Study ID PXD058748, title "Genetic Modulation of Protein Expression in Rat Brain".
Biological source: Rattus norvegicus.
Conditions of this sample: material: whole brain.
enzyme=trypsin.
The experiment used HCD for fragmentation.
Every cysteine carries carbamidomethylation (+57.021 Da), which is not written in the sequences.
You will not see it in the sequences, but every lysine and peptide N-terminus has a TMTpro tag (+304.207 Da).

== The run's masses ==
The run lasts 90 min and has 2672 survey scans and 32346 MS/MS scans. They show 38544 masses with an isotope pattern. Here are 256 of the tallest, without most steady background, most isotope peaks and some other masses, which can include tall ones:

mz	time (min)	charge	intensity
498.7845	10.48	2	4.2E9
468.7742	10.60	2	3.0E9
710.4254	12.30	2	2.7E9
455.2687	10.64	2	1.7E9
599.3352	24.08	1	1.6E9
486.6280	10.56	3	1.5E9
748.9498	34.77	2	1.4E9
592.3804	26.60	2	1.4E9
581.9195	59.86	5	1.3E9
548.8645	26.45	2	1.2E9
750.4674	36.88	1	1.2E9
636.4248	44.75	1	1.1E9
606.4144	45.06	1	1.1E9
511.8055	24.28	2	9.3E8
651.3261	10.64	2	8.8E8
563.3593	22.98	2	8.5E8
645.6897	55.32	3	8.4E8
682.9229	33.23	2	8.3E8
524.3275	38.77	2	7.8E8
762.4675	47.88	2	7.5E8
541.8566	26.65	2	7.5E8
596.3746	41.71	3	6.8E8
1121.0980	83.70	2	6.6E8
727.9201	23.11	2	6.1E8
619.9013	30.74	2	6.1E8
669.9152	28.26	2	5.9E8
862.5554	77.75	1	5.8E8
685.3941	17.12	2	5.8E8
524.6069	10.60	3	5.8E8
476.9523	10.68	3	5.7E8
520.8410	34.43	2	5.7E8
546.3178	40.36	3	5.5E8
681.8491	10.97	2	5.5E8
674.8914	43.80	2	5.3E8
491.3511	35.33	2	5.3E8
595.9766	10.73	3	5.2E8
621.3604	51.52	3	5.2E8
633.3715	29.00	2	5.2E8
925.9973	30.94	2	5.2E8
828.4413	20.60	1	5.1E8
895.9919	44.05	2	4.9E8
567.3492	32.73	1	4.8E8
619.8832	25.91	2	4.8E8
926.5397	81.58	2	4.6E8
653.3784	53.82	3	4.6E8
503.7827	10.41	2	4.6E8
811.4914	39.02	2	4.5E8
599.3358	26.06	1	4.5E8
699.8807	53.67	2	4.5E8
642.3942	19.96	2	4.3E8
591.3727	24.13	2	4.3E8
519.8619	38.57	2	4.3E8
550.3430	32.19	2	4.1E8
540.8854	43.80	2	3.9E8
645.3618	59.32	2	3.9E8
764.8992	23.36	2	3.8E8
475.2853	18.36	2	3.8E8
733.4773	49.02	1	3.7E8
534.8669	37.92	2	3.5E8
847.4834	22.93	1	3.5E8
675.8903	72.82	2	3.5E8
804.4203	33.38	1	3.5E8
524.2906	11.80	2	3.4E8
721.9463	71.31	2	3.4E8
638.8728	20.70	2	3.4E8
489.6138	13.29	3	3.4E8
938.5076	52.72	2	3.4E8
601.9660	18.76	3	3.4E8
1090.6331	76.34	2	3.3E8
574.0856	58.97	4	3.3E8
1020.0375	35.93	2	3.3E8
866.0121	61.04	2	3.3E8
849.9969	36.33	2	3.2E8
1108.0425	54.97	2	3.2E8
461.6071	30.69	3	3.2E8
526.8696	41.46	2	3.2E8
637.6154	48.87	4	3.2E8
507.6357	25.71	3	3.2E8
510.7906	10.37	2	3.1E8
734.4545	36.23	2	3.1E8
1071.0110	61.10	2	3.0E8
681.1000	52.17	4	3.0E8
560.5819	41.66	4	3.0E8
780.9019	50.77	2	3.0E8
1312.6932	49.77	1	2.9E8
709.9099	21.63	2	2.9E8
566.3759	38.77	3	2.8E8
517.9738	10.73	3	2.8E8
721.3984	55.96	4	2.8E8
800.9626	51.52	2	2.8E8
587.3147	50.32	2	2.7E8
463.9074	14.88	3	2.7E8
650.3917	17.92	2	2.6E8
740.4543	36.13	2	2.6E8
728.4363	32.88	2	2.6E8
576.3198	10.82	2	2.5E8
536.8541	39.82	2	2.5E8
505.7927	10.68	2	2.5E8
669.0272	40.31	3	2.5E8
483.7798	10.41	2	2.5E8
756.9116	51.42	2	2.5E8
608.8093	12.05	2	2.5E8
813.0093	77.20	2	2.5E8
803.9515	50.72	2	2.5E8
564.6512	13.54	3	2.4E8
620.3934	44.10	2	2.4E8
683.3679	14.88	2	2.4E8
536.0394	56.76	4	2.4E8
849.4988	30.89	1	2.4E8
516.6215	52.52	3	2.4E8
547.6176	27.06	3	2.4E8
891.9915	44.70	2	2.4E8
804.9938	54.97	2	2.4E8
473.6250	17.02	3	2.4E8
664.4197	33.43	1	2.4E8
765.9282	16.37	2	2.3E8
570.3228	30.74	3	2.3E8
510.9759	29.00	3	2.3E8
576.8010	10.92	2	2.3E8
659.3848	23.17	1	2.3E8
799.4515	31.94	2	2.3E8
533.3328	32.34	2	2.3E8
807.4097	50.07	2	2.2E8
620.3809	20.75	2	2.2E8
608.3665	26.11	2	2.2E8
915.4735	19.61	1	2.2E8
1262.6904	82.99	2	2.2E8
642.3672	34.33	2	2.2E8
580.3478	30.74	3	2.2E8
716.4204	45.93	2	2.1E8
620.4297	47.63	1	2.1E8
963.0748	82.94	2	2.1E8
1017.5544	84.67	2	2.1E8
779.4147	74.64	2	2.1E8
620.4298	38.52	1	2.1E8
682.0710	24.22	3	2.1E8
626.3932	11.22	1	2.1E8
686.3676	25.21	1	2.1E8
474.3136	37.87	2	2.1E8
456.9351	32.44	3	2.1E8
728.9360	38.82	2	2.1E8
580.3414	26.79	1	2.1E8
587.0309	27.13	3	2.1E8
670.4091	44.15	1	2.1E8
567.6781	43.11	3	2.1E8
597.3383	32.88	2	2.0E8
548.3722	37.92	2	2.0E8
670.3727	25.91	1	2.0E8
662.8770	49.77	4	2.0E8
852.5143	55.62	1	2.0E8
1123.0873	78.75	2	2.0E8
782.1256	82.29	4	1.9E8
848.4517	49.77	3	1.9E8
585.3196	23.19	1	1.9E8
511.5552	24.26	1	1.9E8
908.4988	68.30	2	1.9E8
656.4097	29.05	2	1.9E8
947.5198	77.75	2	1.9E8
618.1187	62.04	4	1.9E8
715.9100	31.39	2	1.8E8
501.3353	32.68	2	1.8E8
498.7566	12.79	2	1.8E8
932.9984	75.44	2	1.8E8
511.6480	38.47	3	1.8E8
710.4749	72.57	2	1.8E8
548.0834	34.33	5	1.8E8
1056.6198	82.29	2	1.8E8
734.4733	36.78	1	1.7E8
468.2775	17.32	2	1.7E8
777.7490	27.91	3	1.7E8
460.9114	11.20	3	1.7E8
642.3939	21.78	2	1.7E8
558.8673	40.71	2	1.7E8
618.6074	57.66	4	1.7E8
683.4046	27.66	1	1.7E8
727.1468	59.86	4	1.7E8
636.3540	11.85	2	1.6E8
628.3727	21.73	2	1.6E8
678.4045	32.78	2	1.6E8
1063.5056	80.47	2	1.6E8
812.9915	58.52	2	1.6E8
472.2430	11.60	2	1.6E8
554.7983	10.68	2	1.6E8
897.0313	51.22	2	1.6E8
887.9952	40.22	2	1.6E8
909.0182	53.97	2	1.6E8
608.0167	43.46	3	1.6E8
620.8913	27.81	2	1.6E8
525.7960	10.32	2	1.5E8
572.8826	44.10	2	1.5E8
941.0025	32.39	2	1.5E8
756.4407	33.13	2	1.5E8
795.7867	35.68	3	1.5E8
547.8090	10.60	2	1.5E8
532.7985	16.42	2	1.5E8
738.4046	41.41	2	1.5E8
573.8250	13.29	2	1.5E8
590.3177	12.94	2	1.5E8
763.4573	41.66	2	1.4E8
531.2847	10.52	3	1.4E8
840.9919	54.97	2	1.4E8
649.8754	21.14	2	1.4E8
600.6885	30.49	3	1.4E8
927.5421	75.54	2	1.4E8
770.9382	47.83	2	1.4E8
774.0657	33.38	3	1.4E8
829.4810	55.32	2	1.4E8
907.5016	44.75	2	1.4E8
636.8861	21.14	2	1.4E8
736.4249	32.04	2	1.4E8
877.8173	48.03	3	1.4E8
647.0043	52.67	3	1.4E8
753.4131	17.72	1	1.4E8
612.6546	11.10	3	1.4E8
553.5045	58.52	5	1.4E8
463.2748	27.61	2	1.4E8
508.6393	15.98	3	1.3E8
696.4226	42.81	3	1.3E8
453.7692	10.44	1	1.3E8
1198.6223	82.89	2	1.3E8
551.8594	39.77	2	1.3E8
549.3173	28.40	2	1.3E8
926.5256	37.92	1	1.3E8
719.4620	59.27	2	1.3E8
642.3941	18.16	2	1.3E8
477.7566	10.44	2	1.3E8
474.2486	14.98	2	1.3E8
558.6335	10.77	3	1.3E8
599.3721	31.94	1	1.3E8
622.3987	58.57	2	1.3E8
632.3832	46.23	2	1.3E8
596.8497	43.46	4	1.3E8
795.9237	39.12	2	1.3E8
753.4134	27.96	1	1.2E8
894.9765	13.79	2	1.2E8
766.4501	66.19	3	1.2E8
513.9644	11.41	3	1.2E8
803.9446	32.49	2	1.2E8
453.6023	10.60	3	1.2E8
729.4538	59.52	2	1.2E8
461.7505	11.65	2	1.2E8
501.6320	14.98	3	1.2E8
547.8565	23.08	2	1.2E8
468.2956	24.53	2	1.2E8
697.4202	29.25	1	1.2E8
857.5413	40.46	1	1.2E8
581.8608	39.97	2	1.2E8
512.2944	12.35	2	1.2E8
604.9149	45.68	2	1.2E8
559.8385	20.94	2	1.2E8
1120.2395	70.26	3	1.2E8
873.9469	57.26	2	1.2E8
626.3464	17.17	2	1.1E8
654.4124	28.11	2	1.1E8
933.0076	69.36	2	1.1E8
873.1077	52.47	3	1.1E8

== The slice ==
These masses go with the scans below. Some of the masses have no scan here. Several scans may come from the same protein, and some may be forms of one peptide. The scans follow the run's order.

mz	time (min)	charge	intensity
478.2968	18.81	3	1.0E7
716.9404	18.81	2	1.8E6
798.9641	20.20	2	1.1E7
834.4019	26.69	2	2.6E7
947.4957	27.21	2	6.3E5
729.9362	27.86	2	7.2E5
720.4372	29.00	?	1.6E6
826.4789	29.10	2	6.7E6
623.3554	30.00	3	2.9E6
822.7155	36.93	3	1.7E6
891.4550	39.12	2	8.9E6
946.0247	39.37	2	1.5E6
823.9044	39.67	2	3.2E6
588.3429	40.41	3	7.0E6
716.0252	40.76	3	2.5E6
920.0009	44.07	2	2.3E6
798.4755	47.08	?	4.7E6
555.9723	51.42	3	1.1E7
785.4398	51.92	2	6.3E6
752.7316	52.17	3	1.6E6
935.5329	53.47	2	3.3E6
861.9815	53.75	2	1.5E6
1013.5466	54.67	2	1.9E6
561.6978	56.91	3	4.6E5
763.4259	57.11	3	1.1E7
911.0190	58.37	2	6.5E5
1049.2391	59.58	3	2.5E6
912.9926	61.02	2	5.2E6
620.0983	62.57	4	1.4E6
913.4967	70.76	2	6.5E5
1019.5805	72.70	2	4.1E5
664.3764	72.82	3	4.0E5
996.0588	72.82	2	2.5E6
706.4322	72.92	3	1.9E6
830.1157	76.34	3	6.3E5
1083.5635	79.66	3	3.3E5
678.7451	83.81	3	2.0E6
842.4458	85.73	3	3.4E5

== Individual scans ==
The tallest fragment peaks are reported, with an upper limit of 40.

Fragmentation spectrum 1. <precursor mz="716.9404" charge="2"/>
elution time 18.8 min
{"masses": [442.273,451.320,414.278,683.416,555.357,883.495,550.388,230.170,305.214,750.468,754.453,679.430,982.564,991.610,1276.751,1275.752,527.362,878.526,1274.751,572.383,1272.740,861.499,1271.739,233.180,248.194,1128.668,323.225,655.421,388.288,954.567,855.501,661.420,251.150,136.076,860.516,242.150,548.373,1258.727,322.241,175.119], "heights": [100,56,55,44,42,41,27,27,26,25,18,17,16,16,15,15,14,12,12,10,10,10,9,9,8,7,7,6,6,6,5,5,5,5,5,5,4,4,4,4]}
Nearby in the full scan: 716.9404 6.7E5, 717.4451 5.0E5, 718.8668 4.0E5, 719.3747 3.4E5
Suggested sequence: HLQAEVK
Est. probability: 99%
Source protein: Triple functional domain protein (Trio, F1M0Z1) (or a close relative)
Peak identities: 242.150 -> int. LQ | 305.214 -> whole tag | 414.278 -> a1 | 442.273 -> b1 | 451.320 -> y1 | 527.362 -> a2 | 550.388 -> y2 | 555.357 -> b2 | 655.421 -> a3 | 661.420 -> y3-18 | 679.430 -> y3 | 683.416 -> b3 | 750.468 -> y4 | 754.453 -> b4 | 855.501 -> a5 | 860.516 -> y5-18 | 861.499 -> y5-17 | 878.526 -> y5 | 883.495 -> b5 | 954.567 -> a6 | 982.564 -> b6 | 991.610 -> y6

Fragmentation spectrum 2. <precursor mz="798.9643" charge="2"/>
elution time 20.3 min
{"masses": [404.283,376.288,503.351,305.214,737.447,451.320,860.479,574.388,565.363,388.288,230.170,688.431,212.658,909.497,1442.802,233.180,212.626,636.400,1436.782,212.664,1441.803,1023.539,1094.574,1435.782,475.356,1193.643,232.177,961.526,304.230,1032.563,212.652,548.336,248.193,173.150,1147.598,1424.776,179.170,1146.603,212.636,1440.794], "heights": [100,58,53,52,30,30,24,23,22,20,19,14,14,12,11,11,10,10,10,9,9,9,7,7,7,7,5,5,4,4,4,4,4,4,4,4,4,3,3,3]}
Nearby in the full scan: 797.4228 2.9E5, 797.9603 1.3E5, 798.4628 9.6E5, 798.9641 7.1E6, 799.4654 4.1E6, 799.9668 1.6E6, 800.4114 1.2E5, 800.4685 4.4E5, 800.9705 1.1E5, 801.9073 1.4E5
Suggested sequence: VVANGDTANK
Est. probability: 99%
Source protein: Methylthioribose-1-phosphate isomerase (Mri1, Q5HZE4)
Peak identities: 305.214 -> whole tag | 376.288 -> a1 | 404.283 -> b1 | 451.320 -> y1 | 475.356 -> a2 | 503.351 -> b2 | 548.336 -> y2-17 | 565.363 -> y2 | 574.388 -> b3 | 636.400 -> y3 | 688.431 -> b4 | 737.447 -> y4 | 860.479 -> b6 | 909.497 -> y6 | 961.526 -> b7 | 1023.539 -> y7 | 1032.563 -> b8 | 1094.574 -> y8 | 1146.603 -> b9 | 1147.598 -> b9 iso1 | 1193.643 -> y9

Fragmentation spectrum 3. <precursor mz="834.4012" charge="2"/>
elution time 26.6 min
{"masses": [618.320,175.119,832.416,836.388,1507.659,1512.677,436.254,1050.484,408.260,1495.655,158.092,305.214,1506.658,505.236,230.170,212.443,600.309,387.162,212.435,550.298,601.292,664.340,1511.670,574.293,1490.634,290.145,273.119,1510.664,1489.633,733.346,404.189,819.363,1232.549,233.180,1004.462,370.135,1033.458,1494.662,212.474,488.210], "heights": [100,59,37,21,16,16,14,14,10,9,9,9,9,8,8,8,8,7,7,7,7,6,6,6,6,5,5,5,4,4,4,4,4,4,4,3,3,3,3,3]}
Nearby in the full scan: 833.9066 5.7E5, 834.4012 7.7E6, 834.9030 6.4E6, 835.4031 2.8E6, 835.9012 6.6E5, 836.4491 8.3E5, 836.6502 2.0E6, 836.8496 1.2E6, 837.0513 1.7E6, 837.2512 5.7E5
Suggested sequence: MNNGDVDLTNDR
Est. probability: 99%
Source protein: Contactin-1 (Cntn1, Q63198)
Peak identities: 158.092 -> y1-17 | 175.119 -> y1 | 273.119 -> y2-17 | 290.145 -> y2 | 305.214 -> whole tag | 387.162 -> y3-17 | 404.189 -> y3 | 408.260 -> a1 | 436.254 -> b1 | 488.210 -> y4-17 | 505.236 -> y4 | 550.298 -> b2 | 600.309 -> y5-18 | 601.292 -> y5-17 | 618.320 -> y5 | 664.340 -> b3 | 733.346 -> y6 | 819.363 -> b5-17 | 832.416 -> y7 | 836.388 -> b5 | 1004.462 -> y9 | 1033.458 -> b7-17 | 1050.484 -> b7 | 1232.549 -> y11

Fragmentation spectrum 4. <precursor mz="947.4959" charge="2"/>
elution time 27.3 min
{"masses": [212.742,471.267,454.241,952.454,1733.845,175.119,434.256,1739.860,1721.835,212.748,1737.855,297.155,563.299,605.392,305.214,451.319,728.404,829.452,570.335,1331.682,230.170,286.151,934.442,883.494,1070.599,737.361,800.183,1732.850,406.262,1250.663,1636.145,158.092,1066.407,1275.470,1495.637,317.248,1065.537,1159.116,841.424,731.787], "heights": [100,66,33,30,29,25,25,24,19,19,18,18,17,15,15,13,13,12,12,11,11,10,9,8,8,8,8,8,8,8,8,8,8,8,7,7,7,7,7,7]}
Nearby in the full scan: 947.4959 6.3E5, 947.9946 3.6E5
Suggested sequence: EESSSQLTSAVPAQR
Est. probability: 99%
Source protein: Pleckstrin homology and RhoGEF domain containing G1 (Plekhg1, A0ABK0LJM1)
Peak identities: 158.092 -> y1-17 | 175.119 -> y1 | 286.151 -> y2-17 | 297.155 -> int. PAQ | 305.214 -> whole tag | 406.262 -> a1 | 434.256 -> b1 | 454.241 -> y4-17 | 471.267 -> y4 | 563.299 -> b2 | 570.335 -> y5 | 728.404 -> y7 | 737.361 -> b4 | 829.452 -> y8 | 934.442 -> b6-18 | 952.454 -> b6 | 1065.537 -> b7 | 1070.599 -> y10 | 1331.682 -> y13

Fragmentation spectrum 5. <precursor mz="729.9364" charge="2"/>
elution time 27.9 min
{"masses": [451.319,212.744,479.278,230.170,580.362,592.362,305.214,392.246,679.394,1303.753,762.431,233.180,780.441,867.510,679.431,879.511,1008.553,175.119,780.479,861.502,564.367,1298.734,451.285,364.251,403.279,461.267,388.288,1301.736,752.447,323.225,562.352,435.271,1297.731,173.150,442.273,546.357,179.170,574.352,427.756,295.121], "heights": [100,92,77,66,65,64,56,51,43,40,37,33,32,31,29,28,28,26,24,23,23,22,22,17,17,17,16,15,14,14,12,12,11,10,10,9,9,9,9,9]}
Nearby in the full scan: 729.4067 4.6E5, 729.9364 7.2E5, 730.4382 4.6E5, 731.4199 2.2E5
Suggested sequence: SSISTVEK
Est. probability: 99%
Source protein: Solute carrier organic anion transporter family member 2B1 (Slco2b1, Q9JHI3)
Peak identities: 305.214 -> whole tag | 364.251 -> a1 | 392.246 -> b1 | 451.285 -> a2 | 451.319 -> y1 | 461.267 -> b2-18 | 479.278 -> b2 | 562.352 -> y2-18 | 564.367 -> a3 | 574.352 -> b3-18 | 580.362 -> y2 | 592.362 -> b3 | 679.394 -> b4 | 679.431 -> y3 | 752.447 -> a5 | 762.431 -> b5-18 | 780.441 -> b5 | 780.479 -> y4 | 861.502 -> b6-18 | 867.510 -> y5 | 879.511 -> b6 | 1008.553 -> b7

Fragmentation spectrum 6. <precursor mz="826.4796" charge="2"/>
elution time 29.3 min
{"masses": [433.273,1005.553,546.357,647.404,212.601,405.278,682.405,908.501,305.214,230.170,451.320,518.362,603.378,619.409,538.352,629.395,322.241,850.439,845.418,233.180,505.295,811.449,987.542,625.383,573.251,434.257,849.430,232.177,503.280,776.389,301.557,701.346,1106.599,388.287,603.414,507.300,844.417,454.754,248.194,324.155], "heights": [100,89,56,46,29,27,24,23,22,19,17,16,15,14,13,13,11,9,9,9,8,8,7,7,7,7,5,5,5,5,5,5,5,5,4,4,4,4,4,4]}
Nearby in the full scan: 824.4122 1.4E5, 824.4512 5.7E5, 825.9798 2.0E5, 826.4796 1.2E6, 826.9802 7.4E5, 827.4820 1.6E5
Suggested sequence: QLTPPEGSSK
Est. probability: 99%
Source protein: Eukaryotic translation initiation factor 3 subunit C (Eif3c, B5DFC8)
Peak identities: 305.214 -> whole tag | 324.155 -> int. PPE | 405.278 -> a1 | 433.273 -> b1 | 451.320 -> y1 | 454.754 -> y6(2+) | 503.280 -> y7(2+) | 518.362 -> a2 | 538.352 -> y2 | 546.357 -> b2 | 619.409 -> a3 | 625.383 -> y3 | 629.395 -> b3-18 | 647.404 -> b3 | 682.405 -> y4 | 811.449 -> y5 | 908.501 -> y6 | 987.542 -> y7-18 | 1005.553 -> y7 | 1106.599 -> y8

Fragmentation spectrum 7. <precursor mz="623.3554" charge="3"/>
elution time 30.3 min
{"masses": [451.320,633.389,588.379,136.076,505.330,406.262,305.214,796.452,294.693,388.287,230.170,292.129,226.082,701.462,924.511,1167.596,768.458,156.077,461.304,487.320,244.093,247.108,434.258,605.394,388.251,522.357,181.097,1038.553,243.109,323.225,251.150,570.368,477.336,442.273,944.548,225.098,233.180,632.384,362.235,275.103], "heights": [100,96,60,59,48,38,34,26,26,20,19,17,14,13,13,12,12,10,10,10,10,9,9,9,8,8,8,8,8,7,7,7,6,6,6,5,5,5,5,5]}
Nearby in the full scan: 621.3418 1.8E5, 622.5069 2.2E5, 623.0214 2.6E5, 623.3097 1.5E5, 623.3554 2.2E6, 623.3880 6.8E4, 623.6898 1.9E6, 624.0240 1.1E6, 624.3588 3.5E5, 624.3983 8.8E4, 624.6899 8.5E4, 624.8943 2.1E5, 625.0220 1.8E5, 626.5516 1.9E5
Suggested sequence: TVQYQNELHK
Est. probability: 99%
Source protein: RAB22A, member RAS oncogene family (Predicted), isoform CRA_b (Rab22a, A0A9K3Y893)
Peak identities: 136.076 -> Imm-Y | 226.082 -> int. NE-18 | 243.109 -> int. QN | 244.093 -> int. NE | 251.150 -> int. LH | 292.129 -> int. QY | 294.693 -> y2(2+) | 305.214 -> whole tag | 406.262 -> b1 | 451.320 -> y1 | 477.336 -> a2 | 487.320 -> b2-18 | 505.330 -> b2 | 570.368 -> y2-18 | 588.379 -> y2 | 605.394 -> a3 | 633.389 -> b3 | 701.462 -> y3 | 768.458 -> a4 | 796.452 -> b4 | 924.511 -> b5 | 944.548 -> y5 | 1038.553 -> b6 | 1167.596 -> b7

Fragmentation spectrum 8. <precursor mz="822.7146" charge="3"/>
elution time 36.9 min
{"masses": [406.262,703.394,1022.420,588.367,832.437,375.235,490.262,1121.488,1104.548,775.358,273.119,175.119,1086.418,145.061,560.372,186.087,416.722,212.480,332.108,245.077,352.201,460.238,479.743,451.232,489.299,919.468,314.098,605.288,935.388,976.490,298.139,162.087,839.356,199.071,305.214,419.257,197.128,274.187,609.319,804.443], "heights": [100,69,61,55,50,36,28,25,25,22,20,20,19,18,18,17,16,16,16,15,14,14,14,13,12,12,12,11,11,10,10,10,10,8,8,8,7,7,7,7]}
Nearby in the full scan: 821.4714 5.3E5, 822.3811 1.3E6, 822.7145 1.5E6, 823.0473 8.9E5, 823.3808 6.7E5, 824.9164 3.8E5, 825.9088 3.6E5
Suggested sequence: M[+15.9949]TVDESGQLVSCSM[+15.9949]DDTVR
Est. probability: 90%
Source protein: WD repeat-containing protein 1 (Wdr1, Q5RKI0)
Peak identities: 175.119 -> y1 | 274.187 -> y2 | 305.214 -> whole tag | 375.235 -> y3 | 489.299 -> b2-64 | 490.262 -> y4 | 588.367 -> b3-64 | 605.288 -> y5 | 703.394 -> b4-64 | 775.358 -> y7-64 | 832.437 -> b5-64 | 839.356 -> y7 | 919.468 -> b6-64 | 935.388 -> y8-64 | 976.490 -> b7-64 | 1022.420 -> y9-64 | 1086.418 -> y9 | 1104.548 -> b8-64 | 1121.488 -> y10-64

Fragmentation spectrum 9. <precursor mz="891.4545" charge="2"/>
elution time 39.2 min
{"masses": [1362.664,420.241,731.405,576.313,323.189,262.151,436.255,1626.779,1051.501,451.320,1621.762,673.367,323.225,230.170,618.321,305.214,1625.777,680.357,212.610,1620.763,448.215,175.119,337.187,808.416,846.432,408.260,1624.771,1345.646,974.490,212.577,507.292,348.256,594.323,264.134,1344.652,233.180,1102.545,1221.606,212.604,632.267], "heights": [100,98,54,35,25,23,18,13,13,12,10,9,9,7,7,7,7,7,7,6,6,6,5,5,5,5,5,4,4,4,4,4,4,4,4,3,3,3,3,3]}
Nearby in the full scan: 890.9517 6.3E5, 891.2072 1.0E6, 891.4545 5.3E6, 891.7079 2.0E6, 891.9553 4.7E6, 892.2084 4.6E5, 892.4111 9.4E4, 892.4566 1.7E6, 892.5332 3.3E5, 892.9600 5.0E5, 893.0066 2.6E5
Suggested sequence: DPYQQDLGIGESR
Est. probability: 99%
Source protein: receptor protein serine/threonine kinase (Bmpr2, F1LQC5)
Peak identities: 175.119 -> y1 | 262.151 -> y2 | 305.214 -> whole tag | 420.241 -> b1 | 448.215 -> y4 | 618.321 -> y6 | 632.267 -> int. PYQQD | 680.357 -> b3 | 731.405 -> y7 | 808.416 -> b4 | 846.432 -> y8 | 974.490 -> y9 | 1051.501 -> b6 | 1102.545 -> y10 | 1221.606 -> b8 | 1344.652 -> y12-18 | 1345.646 -> y12-17 | 1362.664 -> y12

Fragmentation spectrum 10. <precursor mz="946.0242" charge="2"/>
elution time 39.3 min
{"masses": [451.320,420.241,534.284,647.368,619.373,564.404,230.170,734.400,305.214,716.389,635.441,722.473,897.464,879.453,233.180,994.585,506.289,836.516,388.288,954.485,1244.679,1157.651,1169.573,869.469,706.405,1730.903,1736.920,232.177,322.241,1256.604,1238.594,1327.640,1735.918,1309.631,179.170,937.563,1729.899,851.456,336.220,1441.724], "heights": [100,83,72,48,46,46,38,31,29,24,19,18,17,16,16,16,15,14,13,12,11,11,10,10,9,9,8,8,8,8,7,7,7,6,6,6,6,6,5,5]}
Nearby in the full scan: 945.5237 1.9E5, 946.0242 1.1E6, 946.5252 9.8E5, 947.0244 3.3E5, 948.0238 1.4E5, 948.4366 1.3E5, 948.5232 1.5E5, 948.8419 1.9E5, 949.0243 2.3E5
Suggested sequence: DNISYGTNSALK
Est. probability: 99%
Source protein: Protein FAM81A (Fam81a, D4A7T8)
Peak identities: 305.214 -> whole tag | 420.241 -> b1 | 451.320 -> y1 | 506.289 -> a2 | 534.284 -> b2 | 564.404 -> y2 | 619.373 -> a3 | 635.441 -> y3 | 647.368 -> b3 | 706.405 -> a4 | 716.389 -> b4-18 | 722.473 -> y4 | 734.400 -> b4 | 836.516 -> y5 | 869.469 -> a5 | 879.453 -> b5-18 | 897.464 -> b5 | 937.563 -> y6 | 954.485 -> b6 | 994.585 -> y7 | 1157.651 -> y8 | 1169.573 -> b8 | 1238.594 -> b9-18 | 1244.679 -> y9 | 1256.604 -> b9 | 1309.631 -> b10-18 | 1327.640 -> b10

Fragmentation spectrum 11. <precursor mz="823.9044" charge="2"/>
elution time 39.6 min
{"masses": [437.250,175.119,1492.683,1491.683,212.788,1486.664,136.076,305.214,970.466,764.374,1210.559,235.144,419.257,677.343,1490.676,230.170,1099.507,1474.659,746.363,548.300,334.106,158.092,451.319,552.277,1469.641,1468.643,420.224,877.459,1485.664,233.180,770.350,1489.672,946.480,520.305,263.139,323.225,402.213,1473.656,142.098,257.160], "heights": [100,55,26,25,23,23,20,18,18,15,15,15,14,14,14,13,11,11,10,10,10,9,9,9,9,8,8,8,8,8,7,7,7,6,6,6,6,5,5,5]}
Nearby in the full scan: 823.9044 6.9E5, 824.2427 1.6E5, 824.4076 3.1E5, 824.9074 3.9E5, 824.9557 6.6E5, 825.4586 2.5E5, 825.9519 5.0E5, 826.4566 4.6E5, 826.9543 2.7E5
Suggested sequence: NEESLSMDYVR
Est. probability: 99%
Source protein: Vacuolar protein sorting 13 homolog A (Vps13a, A0A8I6A4A2)
Peak identities: 136.076 -> Imm-Y | 158.092 -> y1-17 | 175.119 -> y1 | 235.144 -> int. YV-28 | 257.160 -> y2-17 | 263.139 -> int. YV | 305.214 -> whole tag | 334.106 -> int. SMD | 419.257 -> b1 | 420.224 -> y3-17 | 437.250 -> y3 | 520.305 -> a2 | 548.300 -> b2 | 552.277 -> y4 | 677.343 -> b3 | 746.363 -> b4-18 | 764.374 -> b4 | 770.350 -> y6 | 877.459 -> b5 | 946.480 -> b6-18 | 970.466 -> y8 | 1099.507 -> y9 | 1210.559 -> b8

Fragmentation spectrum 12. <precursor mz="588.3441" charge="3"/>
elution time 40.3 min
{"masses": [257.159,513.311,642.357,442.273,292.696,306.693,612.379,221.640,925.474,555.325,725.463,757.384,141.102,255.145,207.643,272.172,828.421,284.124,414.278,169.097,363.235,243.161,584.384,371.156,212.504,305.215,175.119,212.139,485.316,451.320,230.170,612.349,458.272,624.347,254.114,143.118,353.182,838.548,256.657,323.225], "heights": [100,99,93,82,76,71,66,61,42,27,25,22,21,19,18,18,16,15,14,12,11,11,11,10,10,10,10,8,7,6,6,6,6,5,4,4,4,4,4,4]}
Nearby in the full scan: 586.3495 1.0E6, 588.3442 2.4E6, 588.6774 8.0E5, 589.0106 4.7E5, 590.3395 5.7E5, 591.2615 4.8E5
Suggested sequence: HAVLLPADSPSVPR
Est. probability: 99%
Source protein: Semaphorin-4A (Sema4a, A6J676)
Peak identities: 141.102 -> int. PA-28 | 169.097 -> int. PA | 175.119 -> y1 | 221.640 -> b1(2+) | 255.145 -> y2-17 | 257.159 -> b2(2+) | 272.172 -> y2 | 284.124 -> int. PAD | 305.215 -> whole tag | 306.693 -> b3(2+) | 363.235 -> b4(2+) | 371.156 -> int. PADS | 414.278 -> a1 | 442.273 -> b1 | 458.272 -> y4 | 485.316 -> a2 | 513.311 -> b2 | 555.325 -> y5 | 584.384 -> a3 | 612.379 -> b3 | 624.347 -> y6-18 | 642.357 -> y6 | 725.463 -> b4 | 757.384 -> y7 | 828.421 -> y8 | 838.548 -> b5 | 925.474 -> y9

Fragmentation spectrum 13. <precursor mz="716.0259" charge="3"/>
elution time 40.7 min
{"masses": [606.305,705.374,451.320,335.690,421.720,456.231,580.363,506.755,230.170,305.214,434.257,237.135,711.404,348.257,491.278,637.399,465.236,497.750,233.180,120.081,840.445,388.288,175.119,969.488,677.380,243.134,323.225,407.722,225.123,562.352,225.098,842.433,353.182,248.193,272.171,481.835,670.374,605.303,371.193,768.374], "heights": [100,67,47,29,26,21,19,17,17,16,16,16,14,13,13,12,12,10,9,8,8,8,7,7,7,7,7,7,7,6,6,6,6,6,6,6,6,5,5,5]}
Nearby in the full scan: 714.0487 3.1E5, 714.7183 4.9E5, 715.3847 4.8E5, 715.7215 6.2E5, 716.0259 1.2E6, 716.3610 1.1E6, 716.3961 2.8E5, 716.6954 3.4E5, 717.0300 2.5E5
Suggested sequence: EGDVHSTFEEMEK
Est. probability: 99%
Source protein: 3-oxoacyl-[acyl-carrier-protein] reductase (Cbr4, Q7TS56)
Peak identities: 120.081 -> Imm-F | 225.098 -> int. HS | 237.135 -> int. VH | 305.214 -> whole tag | 421.720 -> b5(2+) | 434.257 -> b1 | 451.320 -> y1 | 456.231 -> b6-18(2+) | 465.236 -> b6(2+) | 491.278 -> b2 | 506.755 -> b7-18(2+) | 562.352 -> y2-18 | 580.363 -> y2 | 606.305 -> b3 | 677.380 -> a4 | 705.374 -> b4 | 711.404 -> y3 | 840.445 -> y4 | 842.433 -> b5 | 969.488 -> y5

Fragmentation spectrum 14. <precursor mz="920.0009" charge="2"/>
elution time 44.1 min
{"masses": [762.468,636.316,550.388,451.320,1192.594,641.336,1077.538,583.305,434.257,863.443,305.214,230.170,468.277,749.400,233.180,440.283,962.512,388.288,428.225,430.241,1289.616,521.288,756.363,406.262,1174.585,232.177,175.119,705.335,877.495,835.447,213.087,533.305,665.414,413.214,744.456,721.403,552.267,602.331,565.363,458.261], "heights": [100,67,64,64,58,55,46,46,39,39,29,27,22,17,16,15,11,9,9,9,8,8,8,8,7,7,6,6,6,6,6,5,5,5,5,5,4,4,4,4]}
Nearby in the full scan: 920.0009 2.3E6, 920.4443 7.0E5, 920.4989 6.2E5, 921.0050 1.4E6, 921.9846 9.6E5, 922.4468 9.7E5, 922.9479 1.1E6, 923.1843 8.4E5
Suggested sequence: ESDLNVDPDVK
Est. probability: 99%
Source protein: Biorientation of chromosomes in cell division 1-like 1 (Bod1l1, M0RC54)
Peak identities: 213.087 -> int. DP | 305.214 -> whole tag | 406.262 -> a1 | 434.257 -> b1 | 451.320 -> y1 | 521.288 -> b2 | 550.388 -> y2 | 636.316 -> b3 | 665.414 -> y3 | 721.403 -> a4 | 744.456 -> y4-18 | 749.400 -> b4 | 762.468 -> y4 | 835.447 -> a5 | 863.443 -> b5 | 877.495 -> y5 | 962.512 -> b6 | 1077.538 -> b7 | 1174.585 -> b8 | 1289.616 -> b9

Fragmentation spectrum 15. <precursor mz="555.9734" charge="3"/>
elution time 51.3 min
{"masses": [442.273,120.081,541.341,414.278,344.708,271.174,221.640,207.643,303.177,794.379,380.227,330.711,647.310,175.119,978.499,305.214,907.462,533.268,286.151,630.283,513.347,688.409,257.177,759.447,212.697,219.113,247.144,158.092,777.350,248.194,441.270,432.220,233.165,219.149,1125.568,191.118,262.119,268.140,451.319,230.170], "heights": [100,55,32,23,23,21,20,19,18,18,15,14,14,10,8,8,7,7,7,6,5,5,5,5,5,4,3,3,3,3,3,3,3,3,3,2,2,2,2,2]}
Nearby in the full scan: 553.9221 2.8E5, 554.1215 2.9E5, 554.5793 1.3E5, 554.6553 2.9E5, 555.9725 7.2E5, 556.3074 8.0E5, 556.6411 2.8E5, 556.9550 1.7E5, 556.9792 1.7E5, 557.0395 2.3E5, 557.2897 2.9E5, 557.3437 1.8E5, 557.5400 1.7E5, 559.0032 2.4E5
Suggested sequence: HVFAIFNTEQR
Est. probability: 50%
Could also be: HVFALFNTEQR 50%
I/L variants: identical fragment masses.
Source protein: Dynamin-3 (Dnm3, Q08877) (or a close relative)
Peak identities (top candidate): 120.081 -> Imm-F | 158.092 -> y1-17 | 175.119 -> y1 | 191.118 -> int. FA-28 | 219.113 -> int. FA | 219.149 -> int. VF-28 | 221.640 -> b1(2+) | 247.144 -> int. VF | 262.119 -> int. FN | 271.174 -> b2(2+) | 286.151 -> y2-17 | 303.177 -> y2 | 305.214 -> whole tag | 344.708 -> b3(2+) | 380.227 -> b4(2+) | 414.278 -> a1 | 432.220 -> y3 | 442.273 -> b1 | 513.347 -> a2 | 533.268 -> y4 | 541.341 -> b2 | 630.283 -> y5-17 | 647.310 -> y5 | 688.409 -> b3 | 759.447 -> b4 | 777.350 -> y6-17 | 794.379 -> y6 | 907.462 -> y7 | 978.499 -> y8 | 1125.568 -> y9

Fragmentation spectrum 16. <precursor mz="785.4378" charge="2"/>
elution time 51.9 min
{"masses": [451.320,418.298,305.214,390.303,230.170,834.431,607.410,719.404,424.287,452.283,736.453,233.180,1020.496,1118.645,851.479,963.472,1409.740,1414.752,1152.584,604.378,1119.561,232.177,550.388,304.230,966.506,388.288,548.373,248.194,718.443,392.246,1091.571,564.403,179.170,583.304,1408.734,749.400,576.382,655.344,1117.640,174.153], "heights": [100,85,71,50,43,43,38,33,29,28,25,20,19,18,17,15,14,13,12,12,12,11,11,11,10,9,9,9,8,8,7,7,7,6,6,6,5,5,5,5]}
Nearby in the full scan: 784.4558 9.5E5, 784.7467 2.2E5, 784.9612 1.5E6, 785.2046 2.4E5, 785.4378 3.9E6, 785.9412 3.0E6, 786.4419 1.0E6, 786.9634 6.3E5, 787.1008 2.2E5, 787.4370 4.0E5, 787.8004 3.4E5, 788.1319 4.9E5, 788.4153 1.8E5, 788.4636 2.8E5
Suggested sequence: LWDDEGVK
Est. probability: 90%
Source protein: Guanine nucleotide-binding protein G(olf) subunit alpha (Gnal, P38406)
Peak identities: 305.214 -> whole tag | 390.303 -> a1 | 418.298 -> b1 | 451.320 -> y1 | 550.388 -> y2 | 576.382 -> a2 | 604.378 -> b2 | 607.410 -> y3 | 718.443 -> y4-18 | 719.404 -> b3 | 736.453 -> y4 | 834.431 -> b4 | 851.479 -> y5 | 963.472 -> b5 | 966.506 -> y6 | 1020.496 -> b6 | 1091.571 -> a7 | 1119.561 -> b7 | 1152.584 -> y7

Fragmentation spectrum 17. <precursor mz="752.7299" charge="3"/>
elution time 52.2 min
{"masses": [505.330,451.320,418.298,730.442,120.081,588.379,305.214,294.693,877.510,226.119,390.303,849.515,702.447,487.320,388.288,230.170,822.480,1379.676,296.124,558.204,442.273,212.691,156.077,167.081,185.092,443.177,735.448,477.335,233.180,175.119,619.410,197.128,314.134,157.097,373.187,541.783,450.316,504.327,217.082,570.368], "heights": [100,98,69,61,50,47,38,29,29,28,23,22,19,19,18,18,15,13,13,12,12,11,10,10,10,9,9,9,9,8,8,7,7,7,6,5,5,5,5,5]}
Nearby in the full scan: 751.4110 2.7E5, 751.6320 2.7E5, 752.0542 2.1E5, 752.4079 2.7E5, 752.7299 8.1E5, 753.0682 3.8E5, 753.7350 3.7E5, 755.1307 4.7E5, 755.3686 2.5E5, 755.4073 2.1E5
Suggested sequence: LSPQFPSEEDSFHK
Est. probability: 99%
Source protein: Translation initiation factor eIF2B subunit beta (Eif2b2, Q62818)
Peak identities: 120.081 -> Imm-F | 157.097 -> int. SP-28 | 167.081 -> int. SP-18 | 185.092 -> int. SP | 217.082 -> int. SE | 226.119 -> int. PQ | 294.693 -> y2(2+) | 296.124 -> int. PSE-18 | 305.214 -> whole tag | 314.134 -> int. PSE | 373.187 -> int. PQF | 390.303 -> a1 | 418.298 -> b1 | 443.177 -> int. PSEE | 451.320 -> y1 | 477.335 -> a2 | 487.320 -> b2-18 | 505.330 -> b2 | 558.204 -> int. PSEED | 570.368 -> y2-18 | 588.379 -> y2 | 702.447 -> a4 | 730.442 -> b4 | 735.448 -> y3 | 822.480 -> y4 | 849.515 -> a5 | 877.510 -> b5 | 1379.676 -> y9

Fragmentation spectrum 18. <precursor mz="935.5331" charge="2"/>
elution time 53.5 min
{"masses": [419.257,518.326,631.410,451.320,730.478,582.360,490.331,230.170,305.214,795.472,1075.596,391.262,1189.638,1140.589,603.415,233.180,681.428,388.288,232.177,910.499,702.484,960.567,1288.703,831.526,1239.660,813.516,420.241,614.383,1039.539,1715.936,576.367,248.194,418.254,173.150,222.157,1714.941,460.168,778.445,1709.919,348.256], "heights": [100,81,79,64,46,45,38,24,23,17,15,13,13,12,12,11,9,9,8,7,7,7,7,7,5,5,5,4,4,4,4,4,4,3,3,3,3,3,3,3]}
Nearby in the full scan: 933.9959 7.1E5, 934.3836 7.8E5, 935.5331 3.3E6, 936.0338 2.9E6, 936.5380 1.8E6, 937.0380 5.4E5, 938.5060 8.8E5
Suggested sequence: NVLVTEDNVMK
Est. probability: 99%
Source protein: Fibroblast growth factor receptor 1 (Fgfr1, Q04589)
Peak identities: 305.214 -> whole tag | 391.262 -> a1 | 419.257 -> b1 | 451.320 -> y1 | 460.168 -> int. TEDN | 490.331 -> a2 | 518.326 -> b2 | 582.360 -> y2 | 603.415 -> a3 | 614.383 -> b3-17 | 631.410 -> b3 | 681.428 -> y3 | 702.484 -> a4 | 730.478 -> b4 | 778.445 -> y4-17 | 795.472 -> y4 | 813.516 -> b5-18 | 831.526 -> b5 | 910.499 -> y5 | 960.567 -> b6 | 1039.539 -> y6 | 1075.596 -> b7 | 1140.589 -> y7 | 1189.638 -> b8 | 1239.660 -> y8 | 1288.703 -> b9

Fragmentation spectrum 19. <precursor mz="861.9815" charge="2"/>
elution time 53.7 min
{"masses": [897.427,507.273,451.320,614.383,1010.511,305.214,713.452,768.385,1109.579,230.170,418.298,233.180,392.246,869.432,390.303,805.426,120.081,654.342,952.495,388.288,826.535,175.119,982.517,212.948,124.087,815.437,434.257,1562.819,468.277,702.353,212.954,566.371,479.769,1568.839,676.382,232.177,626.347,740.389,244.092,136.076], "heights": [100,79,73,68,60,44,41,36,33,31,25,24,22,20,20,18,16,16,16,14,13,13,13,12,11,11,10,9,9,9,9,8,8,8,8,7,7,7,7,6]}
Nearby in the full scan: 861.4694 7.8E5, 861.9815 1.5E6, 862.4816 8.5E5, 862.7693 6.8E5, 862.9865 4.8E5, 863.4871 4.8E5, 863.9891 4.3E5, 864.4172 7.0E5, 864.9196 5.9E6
Suggested sequence: SDFNEIVYK
Est. probability: 99%
Source protein: Transmembrane protein 117 (Tmem117, F1LWX9)
Peak identities: 120.081 -> Imm-F | 136.076 -> Imm-Y | 244.092 -> int. NE | 305.214 -> whole tag | 392.246 -> b1 | 451.320 -> y1 | 507.273 -> b2 | 614.383 -> y2 | 626.347 -> a3 | 654.342 -> b3 | 713.452 -> y3 | 740.389 -> a4 | 768.385 -> b4 | 826.535 -> y4 | 869.432 -> a5 | 897.427 -> b5 | 982.517 -> a6 | 1010.511 -> b6 | 1109.579 -> b7

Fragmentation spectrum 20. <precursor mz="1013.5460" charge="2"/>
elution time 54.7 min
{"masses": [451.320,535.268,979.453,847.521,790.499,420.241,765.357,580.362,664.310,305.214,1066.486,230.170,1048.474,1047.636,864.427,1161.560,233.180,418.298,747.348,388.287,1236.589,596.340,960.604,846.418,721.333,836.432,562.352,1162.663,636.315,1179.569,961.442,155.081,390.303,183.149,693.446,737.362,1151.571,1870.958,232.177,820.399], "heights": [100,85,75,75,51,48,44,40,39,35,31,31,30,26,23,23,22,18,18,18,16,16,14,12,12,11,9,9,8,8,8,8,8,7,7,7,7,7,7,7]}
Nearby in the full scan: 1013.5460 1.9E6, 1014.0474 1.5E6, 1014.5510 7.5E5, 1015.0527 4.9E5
Suggested sequence: DDETVDSLGPLEK
Est. probability: 99%
Source protein: Cell division cycle 23 (Cdc23, A0A8I6AB31)
Peak identities: 155.081 -> int. GP | 305.214 -> whole tag | 420.241 -> b1 | 451.320 -> y1 | 535.268 -> b2 | 562.352 -> y2-18 | 580.362 -> y2 | 636.315 -> a3 | 664.310 -> b3 | 693.446 -> y3 | 737.362 -> a4 | 747.348 -> b4-18 | 765.357 -> b4 | 790.499 -> y4 | 836.432 -> a5 | 846.418 -> b5-18 | 847.521 -> y5 | 864.427 -> b5 | 960.604 -> y6 | 961.442 -> b6-18 | 979.453 -> b6 | 1047.636 -> y7 | 1048.474 -> b7-18 | 1066.486 -> b7 | 1151.571 -> a8 | 1161.560 -> b8-18 | 1162.663 -> y8 | 1179.569 -> b8 | 1236.589 -> b9

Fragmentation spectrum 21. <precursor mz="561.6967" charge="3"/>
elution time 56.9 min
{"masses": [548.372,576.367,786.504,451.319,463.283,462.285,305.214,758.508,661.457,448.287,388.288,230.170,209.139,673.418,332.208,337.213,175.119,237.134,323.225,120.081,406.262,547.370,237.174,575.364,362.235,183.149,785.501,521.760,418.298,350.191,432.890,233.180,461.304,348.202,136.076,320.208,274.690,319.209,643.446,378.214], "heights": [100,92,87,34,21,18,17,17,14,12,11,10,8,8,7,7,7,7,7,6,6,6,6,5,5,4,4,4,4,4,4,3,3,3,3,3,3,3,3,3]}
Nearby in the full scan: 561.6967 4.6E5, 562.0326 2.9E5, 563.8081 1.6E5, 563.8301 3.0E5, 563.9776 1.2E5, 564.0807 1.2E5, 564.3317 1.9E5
Suggested sequence: TGIPLHVLPK
Est. probability: 99%
Source protein: Protein LTV1 homolog (Ltv1, Q68FR7)
Peak identities: 209.139 -> int. HV-28 | 237.134 -> int. HV | 274.690 -> y2(2+) | 305.214 -> whole tag | 348.202 -> int. PLH | 406.262 -> b1 | 451.319 -> y1 | 462.285 -> b6(2+) | 463.283 -> b2 | 548.372 -> y2 | 576.367 -> b3 | 643.446 -> y3-18 | 661.457 -> y3 | 673.418 -> b4 | 758.508 -> a5 | 786.504 -> b5

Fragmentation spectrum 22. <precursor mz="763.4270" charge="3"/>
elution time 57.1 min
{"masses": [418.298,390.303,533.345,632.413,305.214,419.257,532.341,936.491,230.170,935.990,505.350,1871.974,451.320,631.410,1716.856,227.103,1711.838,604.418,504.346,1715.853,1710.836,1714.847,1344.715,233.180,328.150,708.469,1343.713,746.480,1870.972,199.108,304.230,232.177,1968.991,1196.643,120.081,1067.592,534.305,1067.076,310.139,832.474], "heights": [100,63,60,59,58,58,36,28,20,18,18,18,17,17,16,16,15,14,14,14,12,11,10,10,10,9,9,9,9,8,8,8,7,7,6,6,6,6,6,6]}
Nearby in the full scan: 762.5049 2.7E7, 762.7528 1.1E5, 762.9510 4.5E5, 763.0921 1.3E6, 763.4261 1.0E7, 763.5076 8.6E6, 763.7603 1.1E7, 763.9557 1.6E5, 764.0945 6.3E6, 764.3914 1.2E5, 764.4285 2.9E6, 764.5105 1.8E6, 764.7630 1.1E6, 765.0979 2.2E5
Suggested sequence: LPETSLFETEETRK
Est. probability: 99%
Source protein: Lysine--tRNA ligase (Kars1, Q5XIM7)
Peak identities: 120.081 -> Imm-F | 305.214 -> whole tag | 310.139 -> int. PET-18 | 328.150 -> int. PET | 390.303 -> a1 | 418.298 -> b1 | 419.257 -> y4(2+) | 451.320 -> y1 | 534.305 -> y6(2+) | 708.469 -> y3 | 832.474 -> b5 | 935.990 -> y13(2+) | 936.491 -> y13(2+) iso1 | 1067.592 -> y6 | 1196.643 -> y7 | 1343.713 -> y8 | 1344.715 -> y8 iso1 | 1870.972 -> y13 | 1871.974 -> y13 iso1

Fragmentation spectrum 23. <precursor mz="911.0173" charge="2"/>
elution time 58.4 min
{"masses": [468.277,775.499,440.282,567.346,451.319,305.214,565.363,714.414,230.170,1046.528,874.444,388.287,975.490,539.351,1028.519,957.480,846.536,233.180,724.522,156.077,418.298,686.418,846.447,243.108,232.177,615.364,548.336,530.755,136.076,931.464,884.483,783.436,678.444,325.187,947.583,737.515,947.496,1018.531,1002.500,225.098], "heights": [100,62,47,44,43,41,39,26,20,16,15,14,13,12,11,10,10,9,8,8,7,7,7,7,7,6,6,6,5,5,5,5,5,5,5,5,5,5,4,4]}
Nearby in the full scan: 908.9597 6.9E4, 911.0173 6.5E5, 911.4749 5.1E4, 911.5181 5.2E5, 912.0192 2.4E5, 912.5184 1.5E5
Suggested sequence: YVFCTAPINK
Est. probability: 99%
Source protein: ATP-dependent RNA helicase SUPV3L1, mitochondrial (Supv3l1, Q5EBA1)
Peak identities: 136.076 -> Imm-Y | 305.214 -> whole tag | 325.187 -> int. PIN | 440.282 -> a1 | 451.319 -> y1 | 468.277 -> b1 | 539.351 -> a2 | 548.336 -> y2-17 | 565.363 -> y2 | 567.346 -> b2 | 678.444 -> y3 | 686.418 -> a3 | 714.414 -> b3 | 775.499 -> y4 | 846.447 -> a4 | 846.536 -> y5 | 874.444 -> b4 | 947.496 -> a5 | 947.583 -> y6 | 957.480 -> b5-18 | 975.490 -> b5 | 1018.531 -> a6 | 1028.519 -> b6-18 | 1046.528 -> b6

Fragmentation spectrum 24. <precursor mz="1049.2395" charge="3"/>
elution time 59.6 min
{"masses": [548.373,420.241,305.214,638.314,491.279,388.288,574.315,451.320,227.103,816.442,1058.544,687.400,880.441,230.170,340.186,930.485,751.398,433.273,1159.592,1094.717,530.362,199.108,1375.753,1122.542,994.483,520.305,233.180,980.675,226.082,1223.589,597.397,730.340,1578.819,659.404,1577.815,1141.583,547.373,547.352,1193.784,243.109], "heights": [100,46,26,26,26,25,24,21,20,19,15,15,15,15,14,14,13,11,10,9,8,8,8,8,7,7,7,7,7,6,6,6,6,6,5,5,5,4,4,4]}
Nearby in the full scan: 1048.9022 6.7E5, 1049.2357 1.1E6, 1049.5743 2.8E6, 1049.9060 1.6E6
Suggested sequence: DAM[+15.9949]LENQTPELFQDVNKPK
Est. probability: 99%
Source protein: Fatty acid synthase (Fasn, P12785)
Peak identities: 199.108 -> int. TP | 227.103 -> int. PE | 243.109 -> int. NQ | 305.214 -> whole tag | 340.186 -> int. PEL | 420.241 -> b1 | 451.320 -> y1 | 491.279 -> b2 | 530.362 -> y2-18 | 547.352 -> int. NK | 548.373 -> y2 | 574.315 -> b3-64 | 597.397 -> y5(2+) | 638.314 -> b3 | 687.400 -> b4-64 | 730.340 -> int. PELFQD | 751.398 -> b4 | 816.442 -> b5-64 | 880.441 -> b5 | 930.485 -> b6-64 | 980.675 -> y3 | 994.483 -> b6 | 1058.544 -> b7-64 | 1094.717 -> y4 | 1122.542 -> b7 | 1159.592 -> b8-64 | 1193.784 -> y5 | 1223.589 -> b8

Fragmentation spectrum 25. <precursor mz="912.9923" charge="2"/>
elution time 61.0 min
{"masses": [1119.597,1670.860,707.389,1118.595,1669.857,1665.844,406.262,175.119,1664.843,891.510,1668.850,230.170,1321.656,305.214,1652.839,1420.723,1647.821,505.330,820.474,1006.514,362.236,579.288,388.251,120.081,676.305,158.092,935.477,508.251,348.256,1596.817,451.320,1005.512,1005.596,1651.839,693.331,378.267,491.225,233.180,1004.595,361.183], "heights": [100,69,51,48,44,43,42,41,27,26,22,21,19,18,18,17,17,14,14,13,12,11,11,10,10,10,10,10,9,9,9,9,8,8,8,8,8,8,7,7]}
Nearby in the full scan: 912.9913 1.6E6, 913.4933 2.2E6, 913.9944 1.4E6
Suggested sequence: TVSDLALQNAFGER
Est. probability: 99%
Source protein: Prickle planar cell polarity protein 2 (Prickle2, A0ABK0LLG8)
Peak identities: 120.081 -> Imm-F | 158.092 -> y1-17 | 175.119 -> y1 | 305.214 -> whole tag | 361.183 -> y3 | 378.267 -> a1 | 406.262 -> b1 | 491.225 -> y4-17 | 505.330 -> b2 | 508.251 -> y4 | 579.288 -> y5 | 676.305 -> y6-17 | 693.331 -> y6 | 707.389 -> b4 | 820.474 -> b5 | 891.510 -> b6 | 1004.595 -> b7 | 1005.512 -> y9 | 1005.596 -> b7 iso1 | 1118.595 -> y10

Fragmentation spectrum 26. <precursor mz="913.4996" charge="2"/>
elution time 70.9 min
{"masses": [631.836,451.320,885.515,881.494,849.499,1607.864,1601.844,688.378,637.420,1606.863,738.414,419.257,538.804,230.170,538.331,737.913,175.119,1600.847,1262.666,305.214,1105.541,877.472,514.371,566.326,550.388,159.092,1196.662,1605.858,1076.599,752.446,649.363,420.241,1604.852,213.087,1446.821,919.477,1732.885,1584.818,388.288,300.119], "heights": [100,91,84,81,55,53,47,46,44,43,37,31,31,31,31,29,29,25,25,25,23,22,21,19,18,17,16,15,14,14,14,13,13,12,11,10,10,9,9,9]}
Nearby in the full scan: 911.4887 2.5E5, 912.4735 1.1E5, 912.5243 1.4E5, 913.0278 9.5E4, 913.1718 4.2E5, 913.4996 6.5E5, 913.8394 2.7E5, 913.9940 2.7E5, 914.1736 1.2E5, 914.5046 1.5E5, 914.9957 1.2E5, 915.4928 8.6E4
Suggested sequence: NFM[+15.9949]LDANGELLIR
Est. probability: 90%
Source protein: Contactin-1 (Cntn1, Q63198)
Peak identities: 175.119 -> y1 | 305.214 -> whole tag | 419.257 -> b1 | 514.371 -> y4 | 538.331 -> a2 | 566.326 -> b2 | 649.363 -> b3-64 | 877.472 -> b5-64 | 881.494 -> prec-64(2+) | 885.515 -> y8 | 1196.662 -> y11-64

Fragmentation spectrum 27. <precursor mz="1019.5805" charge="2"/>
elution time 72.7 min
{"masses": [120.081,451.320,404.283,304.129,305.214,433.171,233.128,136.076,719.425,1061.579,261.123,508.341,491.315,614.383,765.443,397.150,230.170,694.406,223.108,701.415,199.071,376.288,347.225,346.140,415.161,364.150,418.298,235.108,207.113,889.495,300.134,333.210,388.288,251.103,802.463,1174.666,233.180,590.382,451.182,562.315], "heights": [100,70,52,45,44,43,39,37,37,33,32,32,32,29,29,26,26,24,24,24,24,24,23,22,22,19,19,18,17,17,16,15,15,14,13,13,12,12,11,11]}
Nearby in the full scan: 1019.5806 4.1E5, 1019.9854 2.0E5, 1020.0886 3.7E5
Suggested sequence: VSVELNDLVAGEGK
Est. probability: 90%
Source protein: Solute carrier family 38 member 10 (Slc38a10, E9PT23)
Peak identities: 305.214 -> whole tag | 376.288 -> a1 | 404.283 -> b1 | 451.320 -> y1 | 491.315 -> b2 | 508.341 -> y2 | 590.382 -> b3 | 694.406 -> y4 | 701.415 -> b4-18 | 719.425 -> b4 | 765.443 -> y5 | 1061.579 -> b7 | 1174.666 -> b8

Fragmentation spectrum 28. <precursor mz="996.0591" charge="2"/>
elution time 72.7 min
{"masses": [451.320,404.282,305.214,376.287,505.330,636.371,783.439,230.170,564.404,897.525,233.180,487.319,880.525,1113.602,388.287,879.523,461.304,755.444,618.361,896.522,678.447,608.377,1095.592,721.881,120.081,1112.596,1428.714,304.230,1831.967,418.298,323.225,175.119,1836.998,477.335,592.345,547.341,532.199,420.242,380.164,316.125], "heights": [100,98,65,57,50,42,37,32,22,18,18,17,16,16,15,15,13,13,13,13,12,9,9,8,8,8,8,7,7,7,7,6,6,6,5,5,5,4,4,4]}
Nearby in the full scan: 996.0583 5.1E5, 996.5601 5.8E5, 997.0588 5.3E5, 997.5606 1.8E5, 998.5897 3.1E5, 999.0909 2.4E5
Suggested sequence: VTMFLTDSNNIK
Est. probability: 99%
Source protein: Lysine--tRNA ligase (Kars1, Q5XIM7)
Peak identities: 120.081 -> Imm-F | 305.214 -> whole tag | 316.125 -> int. SNN | 376.287 -> a1 | 380.164 -> int. TMF | 404.282 -> b1 | 451.320 -> y1 | 477.335 -> a2 | 487.319 -> b2-18 | 505.330 -> b2 | 564.404 -> y2 | 608.377 -> a3 | 618.361 -> b3-18 | 636.371 -> b3 | 678.447 -> y3 | 755.444 -> a4 | 783.439 -> b4 | 879.523 -> y5 | 880.525 -> y5 iso1 | 896.522 -> b5 | 1095.592 -> y7 | 1112.596 -> b7

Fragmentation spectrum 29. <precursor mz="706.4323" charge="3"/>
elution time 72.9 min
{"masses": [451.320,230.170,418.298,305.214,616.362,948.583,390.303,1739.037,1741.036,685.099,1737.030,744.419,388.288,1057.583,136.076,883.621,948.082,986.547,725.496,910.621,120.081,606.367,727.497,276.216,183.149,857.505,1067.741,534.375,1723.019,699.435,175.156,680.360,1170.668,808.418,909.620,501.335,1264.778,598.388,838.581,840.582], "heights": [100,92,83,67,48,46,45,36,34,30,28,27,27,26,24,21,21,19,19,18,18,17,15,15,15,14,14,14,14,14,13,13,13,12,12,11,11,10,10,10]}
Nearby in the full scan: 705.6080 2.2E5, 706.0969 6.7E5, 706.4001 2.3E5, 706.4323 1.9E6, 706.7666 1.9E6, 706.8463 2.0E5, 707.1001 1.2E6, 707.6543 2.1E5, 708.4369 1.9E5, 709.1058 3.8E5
Suggested sequence: LM[+15.9949]DQLEALKK
Est. probability: 99%
Source protein: Vacuolar protein sorting-associated protein VTA1 homolog (Vta1, A6JP73)
Peak identities: 305.214 -> whole tag | 390.303 -> a1 | 418.298 -> b1 | 451.320 -> y1 | 501.335 -> b2-64 | 534.375 -> y4(2+) | 616.362 -> b3-64 | 680.360 -> b3 | 685.099 -> prec-64(3+) | 744.419 -> b4-64 | 808.418 -> b4 | 857.505 -> b5-64 | 883.621 -> y2 | 986.547 -> b6-64 | 1057.583 -> b7-64 | 1067.741 -> y4 | 1170.668 -> b8-64

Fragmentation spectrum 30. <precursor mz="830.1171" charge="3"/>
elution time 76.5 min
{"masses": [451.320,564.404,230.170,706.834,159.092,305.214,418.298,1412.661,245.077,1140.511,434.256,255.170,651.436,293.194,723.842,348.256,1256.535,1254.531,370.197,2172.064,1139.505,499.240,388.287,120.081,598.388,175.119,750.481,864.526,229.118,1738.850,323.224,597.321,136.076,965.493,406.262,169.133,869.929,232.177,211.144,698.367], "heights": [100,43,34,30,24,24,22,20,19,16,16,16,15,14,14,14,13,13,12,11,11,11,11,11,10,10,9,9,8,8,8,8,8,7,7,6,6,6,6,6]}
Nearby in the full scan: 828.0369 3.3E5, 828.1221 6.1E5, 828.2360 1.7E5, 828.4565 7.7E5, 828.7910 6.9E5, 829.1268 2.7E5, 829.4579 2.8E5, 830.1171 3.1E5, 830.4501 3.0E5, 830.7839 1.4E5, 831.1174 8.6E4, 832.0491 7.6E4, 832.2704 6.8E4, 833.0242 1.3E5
Suggested sequence: EYTAGREADDIVNWLK
Est. probability: 99%
Source protein: Protein disulfide-isomerase (P4hb, P04785)
Peak identities: 136.076 -> Imm-Y | 159.092 -> Imm-W | 229.118 -> int. DI | 305.214 -> whole tag | 406.262 -> a1 | 434.256 -> b1 | 451.320 -> y1 | 564.404 -> y2 | 597.321 -> b2 | 698.367 -> b3 | 706.834 -> b10(2+) | 750.481 -> y3 | 864.526 -> y4 | 869.929 -> b13(2+) | 965.493 -> b6-17 | 1412.661 -> b10 | 1738.850 -> b13

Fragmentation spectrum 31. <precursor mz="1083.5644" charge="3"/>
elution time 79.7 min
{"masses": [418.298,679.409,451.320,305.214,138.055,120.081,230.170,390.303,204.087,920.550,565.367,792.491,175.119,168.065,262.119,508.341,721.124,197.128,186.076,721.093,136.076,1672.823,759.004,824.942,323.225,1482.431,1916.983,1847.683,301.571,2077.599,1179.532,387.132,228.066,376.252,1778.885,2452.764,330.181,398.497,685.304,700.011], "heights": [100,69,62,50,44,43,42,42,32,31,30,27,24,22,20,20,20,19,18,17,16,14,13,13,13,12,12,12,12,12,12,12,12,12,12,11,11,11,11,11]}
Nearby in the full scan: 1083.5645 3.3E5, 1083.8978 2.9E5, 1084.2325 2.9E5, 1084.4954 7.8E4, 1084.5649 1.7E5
Suggested sequence: IFNIQLEDEGLYECEAENIRGK
Est. probability: 90%
Source protein: Contactin-1 (Cntn1, Q63198)
Peak identities: 120.081 -> Imm-F | 136.076 -> Imm-Y | 262.119 -> int. FN | 305.214 -> whole tag | 390.303 -> a1 | 418.298 -> b1 | 451.320 -> y1 | 508.341 -> y2 | 565.367 -> b2 | 679.409 -> b3 | 792.491 -> b4 | 920.550 -> b5 | 1672.823 -> y11

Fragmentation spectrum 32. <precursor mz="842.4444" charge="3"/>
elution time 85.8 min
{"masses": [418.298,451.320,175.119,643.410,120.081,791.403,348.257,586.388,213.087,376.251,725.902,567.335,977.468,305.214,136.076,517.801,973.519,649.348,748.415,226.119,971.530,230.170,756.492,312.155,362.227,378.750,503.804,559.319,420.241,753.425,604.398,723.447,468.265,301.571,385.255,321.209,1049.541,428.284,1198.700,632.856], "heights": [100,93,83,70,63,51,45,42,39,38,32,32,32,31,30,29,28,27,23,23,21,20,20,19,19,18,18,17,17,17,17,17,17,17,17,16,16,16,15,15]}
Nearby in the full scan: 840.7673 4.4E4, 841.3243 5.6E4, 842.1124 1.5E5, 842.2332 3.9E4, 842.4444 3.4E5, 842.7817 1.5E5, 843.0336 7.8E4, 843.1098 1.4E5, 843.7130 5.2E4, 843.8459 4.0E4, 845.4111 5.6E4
Suggested sequence: LPQLVDM[+15.9949]AAQIADGMAYIER
Est. probability: 50%
Could also be: LPQLVDMAAQIADGM[+15.9949]AYIER 10%
The peaks do not settle the modification site.
Source protein: Tyrosine-protein kinase Yes (Yes1, F1LM93), if the peptide is right
Peak identities (top candidate): 136.076 -> Imm-Y | 175.119 -> y1 | 305.214 -> whole tag | 418.298 -> b1 | 643.410 -> b3 | 756.492 -> b4

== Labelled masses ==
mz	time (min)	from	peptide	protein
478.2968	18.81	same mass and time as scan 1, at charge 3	HLQAEVK	Trio (or a close relative)
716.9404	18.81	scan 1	HLQAEVK	Trio (or a close relative)
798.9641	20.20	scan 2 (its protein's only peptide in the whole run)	VVANGDTANK	Mri1 (rests on one peptide)
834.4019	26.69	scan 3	MNNGDVDLTNDR	Cntn1
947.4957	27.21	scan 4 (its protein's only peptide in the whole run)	EESSSQLTSAVPAQR	Plekhg1 (rests on one peptide)
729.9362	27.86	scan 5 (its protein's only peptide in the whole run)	SSISTVEK	Slco2b1 (rests on one peptide)
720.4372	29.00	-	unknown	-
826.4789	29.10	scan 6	QLTPPEGSSK	Eif3c
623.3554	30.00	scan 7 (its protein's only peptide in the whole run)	TVQYQNELHK	Rab22a (rests on one peptide)
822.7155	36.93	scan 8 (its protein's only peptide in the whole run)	M[+15.9949]TVDESGQLVSCSM[+15.9949]DDTVR	Wdr1 (rests on one peptide)
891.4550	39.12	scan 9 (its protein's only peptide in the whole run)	DPYQQDLGIGESR	Bmpr2 (rests on one peptide)
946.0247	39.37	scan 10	DNISYGTNSALK	Fam81a
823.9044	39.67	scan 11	NEESLSMDYVR	Vps13a
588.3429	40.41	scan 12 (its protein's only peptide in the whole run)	HAVLLPADSPSVPR	Sema4a (rests on one peptide)
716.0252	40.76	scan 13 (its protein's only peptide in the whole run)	EGDVHSTFEEMEK	Cbr4 (rests on one peptide)
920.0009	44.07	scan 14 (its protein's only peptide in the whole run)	ESDLNVDPDVK	Bod1l1 (rests on one peptide)
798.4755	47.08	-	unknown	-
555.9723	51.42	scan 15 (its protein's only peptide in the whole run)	HVFAIFNTEQR (I or L uncertain)	Dnm3 (or a close relative) (rests on one peptide)
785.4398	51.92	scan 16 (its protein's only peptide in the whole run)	LWDDEGVK	Gnal (rests on one peptide)
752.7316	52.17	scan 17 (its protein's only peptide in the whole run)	LSPQFPSEEDSFHK	Eif2b2 (rests on one peptide)
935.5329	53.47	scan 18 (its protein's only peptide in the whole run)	NVLVTEDNVMK	Fgfr1 (rests on one peptide)
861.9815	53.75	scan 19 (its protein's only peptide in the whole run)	SDFNEIVYK	Tmem117 (rests on one peptide)
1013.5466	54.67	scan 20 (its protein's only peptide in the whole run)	DDETVDSLGPLEK	Cdc23 (rests on one peptide)
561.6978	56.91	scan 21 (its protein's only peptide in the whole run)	TGIPLHVLPK	Ltv1 (rests on one peptide)
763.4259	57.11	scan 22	LPETSLFETEETRK	Kars1
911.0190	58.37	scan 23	YVFCTAPINK	Supv3l1
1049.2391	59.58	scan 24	DAM[+15.9949]LENQTPELFQDVNKPK	Fasn
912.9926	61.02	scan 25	TVSDLALQNAFGER	Prickle2
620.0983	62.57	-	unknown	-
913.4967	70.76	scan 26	NFM[+15.9949]LDANGELLIR	Cntn1
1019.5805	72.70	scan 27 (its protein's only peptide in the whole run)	VSVELNDLVAGEGK	Slc38a10 (rests on one peptide)
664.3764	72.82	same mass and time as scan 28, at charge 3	VTMFLTDSNNIK	Kars1
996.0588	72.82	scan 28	VTMFLTDSNNIK	Kars1
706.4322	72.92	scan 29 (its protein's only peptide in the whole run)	LM[+15.9949]DQLEALKK	Vta1 (rests on one peptide)
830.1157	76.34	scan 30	EYTAGREADDIVNWLK	P4hb
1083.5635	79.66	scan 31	IFNIQLEDEGLYECEAENIRGK	Cntn1
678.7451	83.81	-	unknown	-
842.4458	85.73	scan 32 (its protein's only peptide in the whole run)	LPQLVDM[+15.9949]AAQIADGMAYIER (uncertain)	Yes1, if the peptide is right (rests on one peptide)

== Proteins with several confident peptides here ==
- Scans 3, 26 and 31: 3 peptides of Contactin-1 (Cntn1, Q63198). These scans cover residues 79-90, 297-318 and 561-573 of its 1021 residues.
- Scans 22 and 28: 2 peptides of Lysine--tRNA ligase (Kars1, Q5XIM7). These scans cover residues 437-450 and 583-594 of its 626 residues.